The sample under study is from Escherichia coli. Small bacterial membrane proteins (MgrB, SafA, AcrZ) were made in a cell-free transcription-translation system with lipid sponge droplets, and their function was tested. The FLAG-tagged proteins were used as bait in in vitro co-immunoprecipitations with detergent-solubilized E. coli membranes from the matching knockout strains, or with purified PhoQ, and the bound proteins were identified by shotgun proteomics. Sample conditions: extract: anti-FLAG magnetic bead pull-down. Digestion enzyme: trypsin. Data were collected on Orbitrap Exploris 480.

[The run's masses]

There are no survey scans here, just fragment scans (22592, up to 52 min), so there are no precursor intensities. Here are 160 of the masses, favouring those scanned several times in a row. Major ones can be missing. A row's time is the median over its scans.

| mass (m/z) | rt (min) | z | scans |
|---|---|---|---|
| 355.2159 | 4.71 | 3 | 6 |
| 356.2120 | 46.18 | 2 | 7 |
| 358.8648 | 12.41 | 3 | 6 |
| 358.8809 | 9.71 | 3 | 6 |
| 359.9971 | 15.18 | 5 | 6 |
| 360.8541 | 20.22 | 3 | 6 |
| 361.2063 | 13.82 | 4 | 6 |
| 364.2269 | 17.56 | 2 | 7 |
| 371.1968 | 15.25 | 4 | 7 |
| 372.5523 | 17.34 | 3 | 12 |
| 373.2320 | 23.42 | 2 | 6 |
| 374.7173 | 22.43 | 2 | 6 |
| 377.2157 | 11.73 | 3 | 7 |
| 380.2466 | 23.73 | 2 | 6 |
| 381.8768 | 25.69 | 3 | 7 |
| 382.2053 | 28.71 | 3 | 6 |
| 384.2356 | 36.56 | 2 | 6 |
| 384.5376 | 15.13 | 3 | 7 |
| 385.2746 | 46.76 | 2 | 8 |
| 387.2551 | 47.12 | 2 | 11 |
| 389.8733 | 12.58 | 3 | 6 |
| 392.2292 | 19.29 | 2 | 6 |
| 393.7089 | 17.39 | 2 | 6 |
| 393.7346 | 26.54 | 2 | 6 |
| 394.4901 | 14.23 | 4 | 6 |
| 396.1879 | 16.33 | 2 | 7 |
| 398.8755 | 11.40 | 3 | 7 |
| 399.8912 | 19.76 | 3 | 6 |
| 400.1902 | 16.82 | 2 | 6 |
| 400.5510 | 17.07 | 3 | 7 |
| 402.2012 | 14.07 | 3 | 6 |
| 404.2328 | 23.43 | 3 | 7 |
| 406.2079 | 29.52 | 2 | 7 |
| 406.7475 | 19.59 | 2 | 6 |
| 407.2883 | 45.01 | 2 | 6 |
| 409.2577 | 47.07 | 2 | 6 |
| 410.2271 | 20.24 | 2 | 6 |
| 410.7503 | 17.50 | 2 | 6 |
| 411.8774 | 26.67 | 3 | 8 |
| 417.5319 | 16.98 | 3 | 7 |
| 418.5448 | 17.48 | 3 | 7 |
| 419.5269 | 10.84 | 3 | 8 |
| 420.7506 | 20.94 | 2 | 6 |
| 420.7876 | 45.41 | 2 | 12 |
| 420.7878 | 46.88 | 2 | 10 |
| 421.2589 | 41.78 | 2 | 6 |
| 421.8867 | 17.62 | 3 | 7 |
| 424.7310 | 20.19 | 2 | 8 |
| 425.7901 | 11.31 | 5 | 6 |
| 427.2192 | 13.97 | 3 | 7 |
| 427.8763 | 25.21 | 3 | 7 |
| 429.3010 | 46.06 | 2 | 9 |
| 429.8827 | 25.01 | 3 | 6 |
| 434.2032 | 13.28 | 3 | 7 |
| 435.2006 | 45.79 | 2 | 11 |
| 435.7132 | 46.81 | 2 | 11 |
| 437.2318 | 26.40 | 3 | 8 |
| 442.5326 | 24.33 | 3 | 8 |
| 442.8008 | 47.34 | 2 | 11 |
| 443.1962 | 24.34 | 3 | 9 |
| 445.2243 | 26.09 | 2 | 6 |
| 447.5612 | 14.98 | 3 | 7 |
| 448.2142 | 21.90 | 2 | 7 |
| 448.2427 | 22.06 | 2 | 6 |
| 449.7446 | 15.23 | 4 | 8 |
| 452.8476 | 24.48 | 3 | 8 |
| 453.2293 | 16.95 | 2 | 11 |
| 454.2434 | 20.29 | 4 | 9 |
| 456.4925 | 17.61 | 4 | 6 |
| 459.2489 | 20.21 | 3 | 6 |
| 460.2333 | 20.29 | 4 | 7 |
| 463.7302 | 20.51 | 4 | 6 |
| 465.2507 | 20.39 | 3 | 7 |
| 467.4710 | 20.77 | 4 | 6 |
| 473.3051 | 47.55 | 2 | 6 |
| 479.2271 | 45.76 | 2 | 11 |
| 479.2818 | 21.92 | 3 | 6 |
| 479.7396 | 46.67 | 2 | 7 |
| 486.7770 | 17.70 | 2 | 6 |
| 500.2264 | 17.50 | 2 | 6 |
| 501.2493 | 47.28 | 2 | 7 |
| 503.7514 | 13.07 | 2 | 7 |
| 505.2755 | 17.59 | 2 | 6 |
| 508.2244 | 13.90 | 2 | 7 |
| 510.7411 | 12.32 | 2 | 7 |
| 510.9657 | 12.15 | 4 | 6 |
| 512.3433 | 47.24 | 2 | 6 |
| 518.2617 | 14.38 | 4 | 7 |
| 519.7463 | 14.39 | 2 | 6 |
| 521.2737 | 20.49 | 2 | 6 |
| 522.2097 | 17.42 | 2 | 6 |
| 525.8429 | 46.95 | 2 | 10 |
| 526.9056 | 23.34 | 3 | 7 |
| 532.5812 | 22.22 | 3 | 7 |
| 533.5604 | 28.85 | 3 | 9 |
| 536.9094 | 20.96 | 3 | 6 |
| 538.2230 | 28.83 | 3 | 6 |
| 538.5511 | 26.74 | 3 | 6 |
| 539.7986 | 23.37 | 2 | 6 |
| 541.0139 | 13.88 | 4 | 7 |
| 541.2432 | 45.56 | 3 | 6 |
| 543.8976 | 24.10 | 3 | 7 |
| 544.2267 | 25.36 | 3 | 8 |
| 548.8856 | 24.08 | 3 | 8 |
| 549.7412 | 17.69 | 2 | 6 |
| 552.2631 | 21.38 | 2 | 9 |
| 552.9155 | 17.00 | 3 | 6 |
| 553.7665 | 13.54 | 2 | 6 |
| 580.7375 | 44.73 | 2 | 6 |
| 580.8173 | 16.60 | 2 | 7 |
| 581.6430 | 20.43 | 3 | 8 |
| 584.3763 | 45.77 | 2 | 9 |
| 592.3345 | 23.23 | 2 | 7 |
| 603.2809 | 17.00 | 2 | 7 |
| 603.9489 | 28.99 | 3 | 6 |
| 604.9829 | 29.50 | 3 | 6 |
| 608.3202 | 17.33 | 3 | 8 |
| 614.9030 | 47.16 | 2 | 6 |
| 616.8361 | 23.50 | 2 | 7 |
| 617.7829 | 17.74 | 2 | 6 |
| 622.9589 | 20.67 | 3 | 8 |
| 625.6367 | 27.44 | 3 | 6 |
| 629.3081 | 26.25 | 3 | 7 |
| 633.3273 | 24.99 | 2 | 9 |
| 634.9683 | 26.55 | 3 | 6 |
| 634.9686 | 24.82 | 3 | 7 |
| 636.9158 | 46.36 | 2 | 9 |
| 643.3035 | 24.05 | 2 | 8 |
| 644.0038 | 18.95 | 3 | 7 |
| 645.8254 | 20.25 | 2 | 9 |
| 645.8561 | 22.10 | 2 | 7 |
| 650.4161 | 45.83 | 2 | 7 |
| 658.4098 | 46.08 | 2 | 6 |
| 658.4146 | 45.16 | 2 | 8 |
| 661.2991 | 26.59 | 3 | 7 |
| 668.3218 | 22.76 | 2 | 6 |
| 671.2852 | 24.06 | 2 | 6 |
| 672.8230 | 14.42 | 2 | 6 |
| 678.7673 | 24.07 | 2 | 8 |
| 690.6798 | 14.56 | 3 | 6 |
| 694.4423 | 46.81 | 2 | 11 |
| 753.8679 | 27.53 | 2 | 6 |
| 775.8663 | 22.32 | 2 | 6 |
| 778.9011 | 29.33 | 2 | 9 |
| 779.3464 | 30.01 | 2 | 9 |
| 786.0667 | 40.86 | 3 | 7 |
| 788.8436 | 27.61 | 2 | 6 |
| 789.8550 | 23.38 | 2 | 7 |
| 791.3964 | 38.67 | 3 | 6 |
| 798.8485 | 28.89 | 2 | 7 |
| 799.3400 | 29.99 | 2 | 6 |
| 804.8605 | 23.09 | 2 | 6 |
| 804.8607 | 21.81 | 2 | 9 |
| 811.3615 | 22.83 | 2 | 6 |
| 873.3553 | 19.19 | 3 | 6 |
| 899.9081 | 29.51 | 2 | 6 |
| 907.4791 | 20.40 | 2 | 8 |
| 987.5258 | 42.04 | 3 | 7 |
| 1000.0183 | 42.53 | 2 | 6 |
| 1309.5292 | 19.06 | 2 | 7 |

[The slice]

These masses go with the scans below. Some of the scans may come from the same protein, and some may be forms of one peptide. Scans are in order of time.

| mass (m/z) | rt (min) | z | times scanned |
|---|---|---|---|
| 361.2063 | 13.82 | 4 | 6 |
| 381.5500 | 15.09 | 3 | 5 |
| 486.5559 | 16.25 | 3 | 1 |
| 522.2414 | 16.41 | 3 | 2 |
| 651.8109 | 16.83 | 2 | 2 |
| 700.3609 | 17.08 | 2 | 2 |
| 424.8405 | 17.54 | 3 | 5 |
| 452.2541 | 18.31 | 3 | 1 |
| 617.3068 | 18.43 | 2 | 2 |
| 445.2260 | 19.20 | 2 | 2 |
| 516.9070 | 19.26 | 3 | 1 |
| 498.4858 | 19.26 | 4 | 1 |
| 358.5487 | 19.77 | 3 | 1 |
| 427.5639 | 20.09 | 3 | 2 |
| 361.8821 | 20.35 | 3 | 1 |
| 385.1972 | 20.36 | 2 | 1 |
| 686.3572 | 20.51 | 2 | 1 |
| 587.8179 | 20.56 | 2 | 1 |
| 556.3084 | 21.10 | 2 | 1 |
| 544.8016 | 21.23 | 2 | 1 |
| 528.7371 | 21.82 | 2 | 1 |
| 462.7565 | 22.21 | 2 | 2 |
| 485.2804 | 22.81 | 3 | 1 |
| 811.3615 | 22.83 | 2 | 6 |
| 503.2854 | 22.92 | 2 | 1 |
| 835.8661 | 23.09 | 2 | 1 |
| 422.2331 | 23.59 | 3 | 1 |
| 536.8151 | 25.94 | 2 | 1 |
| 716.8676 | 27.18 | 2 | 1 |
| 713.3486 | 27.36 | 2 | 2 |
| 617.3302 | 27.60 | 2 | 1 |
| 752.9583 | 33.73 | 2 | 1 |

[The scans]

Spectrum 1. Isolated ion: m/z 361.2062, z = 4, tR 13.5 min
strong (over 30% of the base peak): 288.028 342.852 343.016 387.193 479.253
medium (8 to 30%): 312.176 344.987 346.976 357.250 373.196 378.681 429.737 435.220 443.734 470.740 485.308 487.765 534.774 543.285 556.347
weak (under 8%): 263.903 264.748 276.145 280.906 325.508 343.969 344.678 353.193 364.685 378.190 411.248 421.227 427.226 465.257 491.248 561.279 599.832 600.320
Assigned peaks: 357.250 [y3], 378.190 [b6-H2O++], 378.681 [b6-NH3++], 387.193 [b6++], 435.220 [b7-NH3++], 443.734 [b7++], 470.740 [b8-NH3++], 479.253 [b8++], 485.308 [y4], 534.774 [b9-NH3++], 543.285 [b9++], 556.347 [y5], 599.832 [b10++]
Potential peptides: {"NKHQQHLAQLPK": "90%"}

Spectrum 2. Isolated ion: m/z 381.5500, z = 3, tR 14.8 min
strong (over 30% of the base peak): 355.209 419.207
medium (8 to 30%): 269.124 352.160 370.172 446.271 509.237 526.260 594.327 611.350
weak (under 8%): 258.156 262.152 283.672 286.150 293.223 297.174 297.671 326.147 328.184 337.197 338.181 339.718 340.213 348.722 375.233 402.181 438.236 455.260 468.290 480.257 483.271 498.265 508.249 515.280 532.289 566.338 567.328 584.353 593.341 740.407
Assigned peaks: 258.156 [y2-CH4SO], 269.124 [PGN internal], 297.174 [b6-H2O++], 297.671 [b6-NH3++], 355.209 [y3-CH4SO], 370.172 [PGNT internal], 402.181 [y3-NH3], 419.207 [y3], 468.290 [y4-CH4SO], 515.280 [y9++], 532.289 [y4], 593.341 [b6-H2O], 594.327 [b6-NH3], 611.350 [b6], 740.407 [y7-CH4SO]
Potential peptides: {"IKPGNTLPM[+15.9949]R": "65%", "something else": "35%"}

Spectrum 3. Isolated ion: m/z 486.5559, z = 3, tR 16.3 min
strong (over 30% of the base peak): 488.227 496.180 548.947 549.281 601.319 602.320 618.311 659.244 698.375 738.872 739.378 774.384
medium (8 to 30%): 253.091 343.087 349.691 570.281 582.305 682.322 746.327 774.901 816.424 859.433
Assigned peaks: 253.091 [b2], 349.691 [y6++], 496.180 [b4], 601.319 [y5], 659.244 [b5], 698.375 [y6]
Potential peptides: {"HDENYTPPEVEK": "90%"}

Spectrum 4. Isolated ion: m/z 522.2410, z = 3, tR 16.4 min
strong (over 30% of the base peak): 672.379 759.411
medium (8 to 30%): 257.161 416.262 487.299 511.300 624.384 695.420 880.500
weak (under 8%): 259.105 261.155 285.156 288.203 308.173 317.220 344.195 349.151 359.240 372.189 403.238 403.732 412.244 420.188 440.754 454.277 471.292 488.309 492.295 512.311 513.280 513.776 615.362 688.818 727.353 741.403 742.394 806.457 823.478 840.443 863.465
Assigned peaks: 261.155 [y2], 471.292 [y4], 672.379 [y6], 688.818 [y12++]
Potential peptides: {"STM[+15.9949]DHYAASNPLNK": "90%"}

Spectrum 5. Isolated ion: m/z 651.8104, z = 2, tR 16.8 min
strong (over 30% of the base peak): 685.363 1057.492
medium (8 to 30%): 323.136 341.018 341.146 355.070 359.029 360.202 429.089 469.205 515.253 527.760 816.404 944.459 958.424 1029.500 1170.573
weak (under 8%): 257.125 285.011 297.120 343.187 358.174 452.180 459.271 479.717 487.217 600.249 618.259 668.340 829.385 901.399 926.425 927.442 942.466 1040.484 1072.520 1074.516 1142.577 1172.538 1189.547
Assigned peaks: 257.125 [QQ internal], 341.146 [b3-H2O], 343.187 [y6++], 358.174 [TQQ internal], 360.202 [y3], 459.271 [y4], 469.205 [b4-H2O], 487.217 [b4], 527.760 [y9-H2O++], 600.249 [b5-H2O], 618.259 [b5], 668.340 [y6-NH3], 685.363 [y6], 816.404 [y7], 927.442 [y8-NH3], 944.459 [y8], 1072.520 [y9]
Potential peptides: {"ETQQMPEVGQR": "99%"}

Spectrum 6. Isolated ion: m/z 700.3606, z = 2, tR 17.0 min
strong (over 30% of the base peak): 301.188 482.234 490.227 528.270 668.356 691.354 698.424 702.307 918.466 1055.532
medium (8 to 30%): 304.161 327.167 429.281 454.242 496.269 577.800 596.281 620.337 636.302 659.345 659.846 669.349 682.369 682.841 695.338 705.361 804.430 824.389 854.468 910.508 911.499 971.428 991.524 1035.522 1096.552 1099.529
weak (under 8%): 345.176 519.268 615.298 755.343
Assigned peaks: 301.188 [y3], 327.167 [b4-H2O], 345.176 [b4], 429.281 [y4], 454.242 [a5], 482.234 [b5], 496.269 [y9-CH4SO++], 519.268 [y9-H2O++], 528.270 [y9++], 577.800 [y10++], 596.281 [b6], 668.356 [precursor-CH4SO++], 691.354 [precursor-H2O++], 695.338 [b7], 705.361 [y6], 804.430 [y7], 824.389 [b8], 918.466 [y8], 971.428 [b9], 1035.522 [b10-CH4SO], 1055.532 [y9], 1099.529 [b10]
Potential peptides: {"GSTVHNVEM[+15.9949]KPGK": "90%"}

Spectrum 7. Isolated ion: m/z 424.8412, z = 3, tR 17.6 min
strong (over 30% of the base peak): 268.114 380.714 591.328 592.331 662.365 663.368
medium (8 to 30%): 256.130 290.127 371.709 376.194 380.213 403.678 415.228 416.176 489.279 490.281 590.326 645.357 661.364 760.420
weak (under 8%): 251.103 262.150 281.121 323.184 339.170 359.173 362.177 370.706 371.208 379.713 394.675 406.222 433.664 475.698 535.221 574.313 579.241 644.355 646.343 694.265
Assigned peaks: none made
Potential peptides: unassigned

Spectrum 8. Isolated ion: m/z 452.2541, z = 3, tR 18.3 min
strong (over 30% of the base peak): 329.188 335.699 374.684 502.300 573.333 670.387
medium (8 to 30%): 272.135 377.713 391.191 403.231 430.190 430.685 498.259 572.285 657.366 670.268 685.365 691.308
Assigned peaks: 272.135 [b2], 335.699 [y6++], 403.231 [y3], 502.300 [y4], 572.285 [b5], 573.333 [y5], 657.366 [a6], 670.387 [y6], 685.365 [b6]
Potential peptides: {"RN[+0.9840]KDGIPAVVER": "95%"}

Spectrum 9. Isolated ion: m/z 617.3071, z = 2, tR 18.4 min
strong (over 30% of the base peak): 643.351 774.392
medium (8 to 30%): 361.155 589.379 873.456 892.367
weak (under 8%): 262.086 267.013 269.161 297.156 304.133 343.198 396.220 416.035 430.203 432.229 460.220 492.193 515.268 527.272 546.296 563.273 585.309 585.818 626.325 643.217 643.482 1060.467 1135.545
Assigned peaks: 262.086 [GGM[+15.9949] internal], 297.156 [b4-CH4SO], 304.133 [GM[+15.9949]V internal], 361.155 [b4], 396.220 [b5-CH4SO], 432.229 [a5], 460.220 [b5], 546.296 [y5], 585.309 [precursor-CH4SO++], 626.325 [y6-NH3], 643.351 [y6], 774.392 [y7], 873.456 [y8]
Potential peptides: {"VGGM[+15.9949]VMPGSVQR": "90%"}

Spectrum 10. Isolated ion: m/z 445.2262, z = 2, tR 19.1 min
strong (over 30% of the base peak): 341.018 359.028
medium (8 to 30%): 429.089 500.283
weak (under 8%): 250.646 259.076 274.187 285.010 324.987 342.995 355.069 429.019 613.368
Assigned peaks: 250.646 [y4++], 259.076 [b2-H2O], 274.187 [y2], 500.283 [y4], 613.368 [y5]
Potential peptides: {"EM[+15.9949]LPEVR": "90%"}

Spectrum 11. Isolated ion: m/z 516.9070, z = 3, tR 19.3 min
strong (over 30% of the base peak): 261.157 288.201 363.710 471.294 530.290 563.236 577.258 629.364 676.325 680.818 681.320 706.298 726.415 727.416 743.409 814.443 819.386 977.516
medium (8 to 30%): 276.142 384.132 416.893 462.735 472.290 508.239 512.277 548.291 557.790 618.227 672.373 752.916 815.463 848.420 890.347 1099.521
Relative to scan 4, this peptide measures about 16.00 Da lighter. The peaks in common include that scan's y2, y4 and y6. Shifted by that mass, divided by the ion's charge: scan 4's y12++ to 680.818.
Assigned peaks: 261.157 [y2], 384.132 [MDH internal], 471.294 [y4], 557.790 [y10++], 672.373 [y6], 680.818 [y12++], 681.320 [y12++ isotope], 743.409 [y7], 814.443 [y8], 977.516 [y9]
Potential peptides: {"STMDHYAASNPLNK": "99%"}

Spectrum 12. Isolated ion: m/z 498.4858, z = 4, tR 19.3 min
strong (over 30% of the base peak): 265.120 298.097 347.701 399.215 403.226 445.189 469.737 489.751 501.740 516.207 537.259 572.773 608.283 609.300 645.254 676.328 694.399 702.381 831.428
Assigned peaks: 403.226 [y3], 445.189 [y7++], 469.737 [y8-CH4SO++], 501.740 [y8++], 516.207 [b4-H2O], 537.259 [y9++], 572.773 [y10++], 608.283 [y11++], 609.300 [y5-H2O], 645.254 [b5-H2O]
Potential peptides: {"EM[+15.9949]KEELAAALM[+15.9949]DSHQQK": "90%"}

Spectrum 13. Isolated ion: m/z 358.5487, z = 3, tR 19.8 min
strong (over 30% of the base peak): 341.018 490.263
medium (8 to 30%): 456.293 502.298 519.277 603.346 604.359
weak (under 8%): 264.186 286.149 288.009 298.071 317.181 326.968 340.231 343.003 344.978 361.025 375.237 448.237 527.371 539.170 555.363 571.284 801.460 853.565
Assigned peaks: 448.237 [y4], 456.293 [b4], 519.277 [y5], 555.363 [b5]
Potential peptides: {"LRVSVADVSK": "90%"}

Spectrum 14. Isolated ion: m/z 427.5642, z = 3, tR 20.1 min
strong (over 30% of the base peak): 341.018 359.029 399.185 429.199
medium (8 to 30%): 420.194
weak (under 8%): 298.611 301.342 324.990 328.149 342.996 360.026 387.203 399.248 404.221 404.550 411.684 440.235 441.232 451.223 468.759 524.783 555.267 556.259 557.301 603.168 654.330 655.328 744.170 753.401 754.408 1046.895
Assigned peaks: 440.235 [y3], 555.267 [y4], 654.330 [y5], 753.401 [y6]
Potential peptides: {"APLVM[+15.9949]VVDHQR": "90%"}

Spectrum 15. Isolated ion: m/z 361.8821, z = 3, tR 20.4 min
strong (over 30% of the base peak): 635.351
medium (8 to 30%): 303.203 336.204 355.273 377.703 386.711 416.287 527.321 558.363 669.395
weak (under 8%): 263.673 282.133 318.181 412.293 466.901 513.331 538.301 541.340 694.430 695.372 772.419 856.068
Assigned peaks: 318.181 [y5++], 336.204 [VVH internal], 377.703 [y6-H2O++], 386.711 [y6++], 538.301 [y4], 635.351 [y5], 772.419 [y6]
Potential peptides: {"LVVHPYTVR": "90%"}

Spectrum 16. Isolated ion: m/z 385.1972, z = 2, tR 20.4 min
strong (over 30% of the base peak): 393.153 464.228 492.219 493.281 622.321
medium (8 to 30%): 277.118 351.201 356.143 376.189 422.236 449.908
Assigned peaks: 277.118 [b2], 351.201 [y3], 376.189 [precursor-H2O++], 422.236 [y4], 493.281 [y5], 622.321 [y6]
Potential peptides: {"FEAAGFK": "99%"}

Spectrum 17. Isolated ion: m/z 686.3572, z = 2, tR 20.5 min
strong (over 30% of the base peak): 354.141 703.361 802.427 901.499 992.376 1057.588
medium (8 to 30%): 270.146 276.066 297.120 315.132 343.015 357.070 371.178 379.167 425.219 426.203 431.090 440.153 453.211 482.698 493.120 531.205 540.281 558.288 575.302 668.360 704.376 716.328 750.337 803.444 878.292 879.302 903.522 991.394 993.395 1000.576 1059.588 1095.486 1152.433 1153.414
Assigned peaks: 297.120 [b3-H2O], 315.132 [b3], 354.141 [b4-H2O], 453.211 [b5-H2O], 575.302 [y5], 703.361 [y6], 802.427 [y7], 901.499 [y8], 1000.576 [y9], 1057.588 [y10]
Potential peptides: {"EGQGVVVQGELEK": "99%"}

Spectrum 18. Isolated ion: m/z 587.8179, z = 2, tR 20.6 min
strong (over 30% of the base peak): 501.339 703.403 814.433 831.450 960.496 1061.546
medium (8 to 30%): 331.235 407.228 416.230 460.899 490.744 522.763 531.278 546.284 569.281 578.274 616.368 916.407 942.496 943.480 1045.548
Assigned peaks: 331.235 [y3], 407.228 [y8-H2O++], 416.230 [y8++], 501.339 [y5], 522.763 [y10-NH3++], 531.278 [y10++], 616.368 [y6], 703.403 [y7], 814.433 [y8-NH3], 831.450 [y8], 942.496 [y9-H2O], 943.480 [y9-NH3], 960.496 [y9], 1061.546 [y10]
Potential peptides: {"ITEQSDGLLAK": "99%"}

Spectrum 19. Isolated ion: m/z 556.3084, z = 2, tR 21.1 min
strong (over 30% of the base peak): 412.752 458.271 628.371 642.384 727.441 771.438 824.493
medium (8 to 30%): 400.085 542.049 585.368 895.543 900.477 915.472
Assigned peaks: 412.752 [y8++], 458.271 [y4], 628.371 [y6], 727.441 [y7], 824.493 [y8]
Potential peptides: {"TDAPVAVSPVR": "99%"}

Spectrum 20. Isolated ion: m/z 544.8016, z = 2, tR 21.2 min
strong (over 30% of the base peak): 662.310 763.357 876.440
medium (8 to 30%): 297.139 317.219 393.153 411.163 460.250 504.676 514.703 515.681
Assigned peaks: 460.250 [y4], 662.310 [y6], 763.357 [y7], 876.440 [y8]
Potential peptides: {"LVITSDEGVR": "90%"}

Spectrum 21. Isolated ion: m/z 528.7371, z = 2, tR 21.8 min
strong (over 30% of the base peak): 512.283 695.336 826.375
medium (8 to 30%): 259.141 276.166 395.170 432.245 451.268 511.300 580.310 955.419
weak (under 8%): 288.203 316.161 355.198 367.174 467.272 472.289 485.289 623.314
Assigned peaks: 288.203 [y2], 451.268 [y3], 580.310 [y4], 695.336 [y5], 826.375 [y6], 955.419 [y7]
Potential peptides: {"TEMDEYIR": "99%"}

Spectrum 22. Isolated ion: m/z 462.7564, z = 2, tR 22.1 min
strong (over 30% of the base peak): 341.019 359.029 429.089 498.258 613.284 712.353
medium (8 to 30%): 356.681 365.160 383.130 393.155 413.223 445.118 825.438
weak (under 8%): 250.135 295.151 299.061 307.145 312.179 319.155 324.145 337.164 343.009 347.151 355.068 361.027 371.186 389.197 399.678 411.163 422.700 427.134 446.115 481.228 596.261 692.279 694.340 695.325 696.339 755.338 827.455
Assigned peaks: 295.151 [y2-NH3], 307.145 [y4++], 312.179 [y2], 324.145 [WH internal], 356.681 [y5++], 413.223 [y6++], 481.228 [y3-NH3], 498.258 [y3], 596.261 [y4-NH3], 613.284 [y4], 694.340 [y5-H2O], 695.325 [y5-NH3], 712.353 [y5], 825.438 [y6]
Potential peptides: {"VLVDWHR": "99%"}

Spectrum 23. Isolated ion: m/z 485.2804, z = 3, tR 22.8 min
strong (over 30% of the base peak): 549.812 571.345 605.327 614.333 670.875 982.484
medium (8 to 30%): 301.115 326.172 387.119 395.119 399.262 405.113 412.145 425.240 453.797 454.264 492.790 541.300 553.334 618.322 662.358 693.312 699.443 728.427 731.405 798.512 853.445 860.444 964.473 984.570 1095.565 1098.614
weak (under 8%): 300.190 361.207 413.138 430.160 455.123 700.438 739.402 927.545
Assigned peaks: 301.115 [ENG internal], 326.172 [PLD internal], 361.207 [y3], 425.240 [PLDV internal], 430.160 [ENGE internal], 454.264 [EVKP internal], 492.790 [y9++], 541.300 [y10-NH3++], 549.812 [y10++], 553.334 [y5-H2O], 571.345 [y5], 605.327 [y11-H2O++], 614.333 [y11++], 662.358 [y12-NH3++], 670.875 [y12++], 699.443 [y6], 798.512 [y7], 927.545 [y8], 984.570 [y9], 1098.614 [y10]
Potential peptides: {"ILENGEVKPLDVK": "99%"}

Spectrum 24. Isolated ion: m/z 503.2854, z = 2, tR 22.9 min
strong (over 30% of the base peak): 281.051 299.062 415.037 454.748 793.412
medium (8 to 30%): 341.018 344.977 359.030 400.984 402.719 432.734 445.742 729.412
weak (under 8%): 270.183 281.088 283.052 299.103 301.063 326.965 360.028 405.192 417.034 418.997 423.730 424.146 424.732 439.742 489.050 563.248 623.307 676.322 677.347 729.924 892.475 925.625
Assigned peaks: 270.183 [b3], 623.307 [y5], 729.412 [y7-CH4SO], 793.412 [y7], 892.475 [y8]
Potential peptides: {"LVGLVM[+15.9949]TEK": "70%", "something else": "30%"}

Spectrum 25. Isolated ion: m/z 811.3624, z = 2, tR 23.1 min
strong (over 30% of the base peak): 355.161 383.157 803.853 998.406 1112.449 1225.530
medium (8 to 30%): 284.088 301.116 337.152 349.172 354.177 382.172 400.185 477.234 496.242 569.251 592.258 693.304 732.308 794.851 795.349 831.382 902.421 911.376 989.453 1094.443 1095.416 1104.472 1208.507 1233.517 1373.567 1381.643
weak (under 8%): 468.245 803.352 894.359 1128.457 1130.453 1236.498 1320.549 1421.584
Assigned peaks: 569.251 [y4], 732.308 [y5], 831.382 [y6], 902.421 [y7], 989.453 [y8], 1104.472 [y9], 1233.517 [y10], 1320.549 [y11], 1421.584 [y12]
Potential peptides: {"SLTSEDSAVYYC[+57.0215]AR": "90%"}

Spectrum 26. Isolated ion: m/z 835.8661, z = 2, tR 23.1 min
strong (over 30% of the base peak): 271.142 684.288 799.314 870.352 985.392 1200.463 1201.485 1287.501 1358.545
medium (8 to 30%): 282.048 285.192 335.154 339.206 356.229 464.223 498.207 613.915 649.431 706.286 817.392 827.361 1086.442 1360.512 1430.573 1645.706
Assigned peaks: 335.154 [y2], 498.207 [y3], 684.288 [y4], 706.286 [y12-H2O++], 799.314 [y5], 827.361 [precursor-NH3++], 870.352 [y6], 985.392 [y7], 1086.442 [y8], 1200.463 [y9], 1287.501 [y10], 1358.545 [y11]
Potential peptides: {"IGAAASNTN[+0.9840]ADWYC[+57.0215]R": "98%"}

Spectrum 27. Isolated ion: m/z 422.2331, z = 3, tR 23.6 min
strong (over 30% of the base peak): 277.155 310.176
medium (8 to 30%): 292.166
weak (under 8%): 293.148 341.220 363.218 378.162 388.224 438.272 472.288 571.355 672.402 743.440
Assigned peaks: none made
Potential peptides: {"APLVMVVDHQR": "60%", "something else": "40%"}
Further peaks fit a co-eluting peptide: VATVSLPR (2+), giving 472.288 [y4], 571.355 [y5], 672.402 [y6], 743.440 [y7]

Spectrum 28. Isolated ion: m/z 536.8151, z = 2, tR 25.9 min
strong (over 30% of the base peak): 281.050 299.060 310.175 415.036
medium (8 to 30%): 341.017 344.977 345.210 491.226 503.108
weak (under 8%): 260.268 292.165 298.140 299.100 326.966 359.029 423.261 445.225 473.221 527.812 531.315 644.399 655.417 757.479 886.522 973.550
Assigned peaks: 298.140 [b3-H2O], 345.210 [y3], 527.812 [precursor-H2O++], 531.315 [y5], 644.399 [y6], 757.479 [y7], 886.522 [y8], 973.550 [y9]
Potential peptides: {"VSELLSVPTK": "90%"}

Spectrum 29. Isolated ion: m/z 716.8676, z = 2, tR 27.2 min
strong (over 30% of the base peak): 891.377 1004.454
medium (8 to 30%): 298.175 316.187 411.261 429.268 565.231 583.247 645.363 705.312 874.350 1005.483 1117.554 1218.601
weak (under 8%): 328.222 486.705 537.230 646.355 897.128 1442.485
Assigned peaks: 298.175 [b3-H2O], 316.187 [b3], 328.222 [LTL internal], 411.261 [b4-H2O], 429.268 [b4], 705.312 [y6], 874.350 [y8-NH3], 891.377 [y8], 1004.454 [y9], 1117.554 [y10], 1218.601 [y11]
Potential peptides: {"TLTLLGENTEEGR": "90%"}

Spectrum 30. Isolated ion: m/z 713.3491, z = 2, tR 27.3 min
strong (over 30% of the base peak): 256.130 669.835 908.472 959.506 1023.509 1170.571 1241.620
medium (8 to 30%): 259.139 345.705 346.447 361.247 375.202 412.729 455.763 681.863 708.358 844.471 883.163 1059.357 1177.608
Assigned peaks: 256.130 [b3], 361.247 [y3], 669.835 [y12++], 708.358 [y6], 908.472 [y8], 959.506 [y9-CH4SO], 1023.509 [y9], 1170.571 [y10], 1177.608 [y11-CH4SO], 1241.620 [y11]
Potential peptides: {"SPAFDSIM[+15.9949]AETLK": "99%"}

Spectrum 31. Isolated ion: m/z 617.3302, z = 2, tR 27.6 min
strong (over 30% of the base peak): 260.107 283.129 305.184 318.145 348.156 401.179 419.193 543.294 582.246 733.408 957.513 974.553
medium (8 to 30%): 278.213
Assigned peaks: 260.107 [b2], 305.184 [y3], 543.294 [y10-NH3++], 733.408 [y7], 957.513 [y9-NH3], 974.553 [y9]
Potential peptides: {"MQQLDSIISAK": "70%", "something else": "30%"}

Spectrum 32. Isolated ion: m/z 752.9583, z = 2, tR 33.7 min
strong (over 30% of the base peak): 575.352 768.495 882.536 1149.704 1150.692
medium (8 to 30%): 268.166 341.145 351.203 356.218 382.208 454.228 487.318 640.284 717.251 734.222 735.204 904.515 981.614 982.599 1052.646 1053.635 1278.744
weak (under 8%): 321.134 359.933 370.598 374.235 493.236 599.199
Assigned peaks: 268.166 [PAV internal], 356.218 [b3], 374.235 [y4], 382.208 [PAVN internal], 487.318 [y5], 575.352 [y12++], 768.495 [y8], 882.536 [y9], 981.614 [y10], 1052.646 [y11], 1149.704 [y12], 1278.744 [y13]
Potential peptides: {"IIEPAVNPALIGAVK": "99%"}

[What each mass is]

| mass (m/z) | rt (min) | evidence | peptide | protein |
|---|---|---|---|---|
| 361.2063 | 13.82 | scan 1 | NKHQQHLAQLPK | pssA |
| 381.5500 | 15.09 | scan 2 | IKPGNTLPM[+15.9949]R (uncertain) | rplB, if the peptide is right |
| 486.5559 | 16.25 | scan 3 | HDENYTPPEVEK | ccmE |
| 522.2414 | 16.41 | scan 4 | STM[+15.9949]DHYAASNPLNK | cydB |
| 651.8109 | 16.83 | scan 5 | ETQQMPEVGQR | ccmE |
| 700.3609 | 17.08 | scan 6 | GSTVHNVEM[+15.9949]KPGK | rplB |
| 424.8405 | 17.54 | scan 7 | not assigned | - |
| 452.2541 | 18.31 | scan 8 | RN[+0.9840]KDGIPAVVER | rplB |
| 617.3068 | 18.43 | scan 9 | VGGM[+15.9949]VMPGSVQR | ccmE |
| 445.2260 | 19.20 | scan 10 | EM[+15.9949]LPEVR | glpK |
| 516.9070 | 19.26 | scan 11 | STMDHYAASNPLNK | cydB |
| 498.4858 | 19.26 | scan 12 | EM[+15.9949]KEELAAALM[+15.9949]DSHQQK | sohB |
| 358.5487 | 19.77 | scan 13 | LRVSVADVSK | ptsG |
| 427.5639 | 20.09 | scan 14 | APLVM[+15.9949]VVDHQR | nuoG |
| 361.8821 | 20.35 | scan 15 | LVVHPYTVR | glpQ |
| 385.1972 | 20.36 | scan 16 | FEAAGFK | ndk |
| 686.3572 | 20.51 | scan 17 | EGQGVVVQGELEK | ccmE |
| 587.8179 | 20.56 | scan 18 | ITEQSDGLLAK | srlE |
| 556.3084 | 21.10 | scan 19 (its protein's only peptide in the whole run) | TDAPVAVSPVR | lpxK (rests on one peptide) |
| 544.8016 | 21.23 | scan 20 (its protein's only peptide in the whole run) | LVITSDEGVR | acs (rests on one peptide) |
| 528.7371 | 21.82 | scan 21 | TEMDEYIR | ptsG |
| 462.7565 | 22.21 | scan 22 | VLVDWHR | pssA |
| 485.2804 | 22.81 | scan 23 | ILENGEVKPLDVK | groES |
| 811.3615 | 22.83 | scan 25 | SLTSEDSAVYYC[+57.0215]AR | - |
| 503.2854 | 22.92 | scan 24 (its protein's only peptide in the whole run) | LVGLVM[+15.9949]TEK (uncertain) | gcvT, if the peptide is right (rests on one peptide) |
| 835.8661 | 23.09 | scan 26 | IGAAASNTN[+0.9840]ADWYC[+57.0215]R | pssA |
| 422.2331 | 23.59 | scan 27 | APLVMVVDHQR (uncertain) | nuoG, if the peptide is right |
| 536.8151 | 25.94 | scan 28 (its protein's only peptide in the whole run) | VSELLSVPTK | lpxT (rests on one peptide) |
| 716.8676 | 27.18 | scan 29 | TLTLLGENTEEGR | sohB |
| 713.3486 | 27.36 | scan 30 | SPAFDSIM[+15.9949]AETLK | oppA |
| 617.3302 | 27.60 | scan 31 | MQQLDSIISAK (uncertain) | dcrB, if the peptide is right |
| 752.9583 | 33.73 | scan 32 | IIEPAVNPALIGAVK | glpA |

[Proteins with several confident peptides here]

- Scans 1, 22 and 26: 3 peptides of CDP-diacylglycerol--serine O-phosphatidyltransferase PssA (pssA, P23830). These scans cover residues 8-19, 85-91 and 97-111 of its 451 residues.
- Scans 3, 5, 9 and 17: 4 peptides of Cytochrome c-type biogenesis protein CcmE (ccmE, P69492). These scans cover residues 49-59, 62-73, 105-117 and 130-141 of its 159 residues.
- Scans 6 and 8: 2 peptides of Large ribosomal subunit protein uL2 (rplB, P60424). These scans cover residues 69-80 and 138-150 of its 273 residues. Scan 2 may belong here too.
- Scans 12 and 29: 2 peptides of Probable protease SohB (sohB, P0AG14). These scans cover residues 53-69 and 232-244 of its 349 residues.
- Scans 13 and 21: 2 peptides of PTS system glucose-specific EIICB component (ptsG, P69788). These scans cover residues 425-434 and 468-475 of its 477 residues.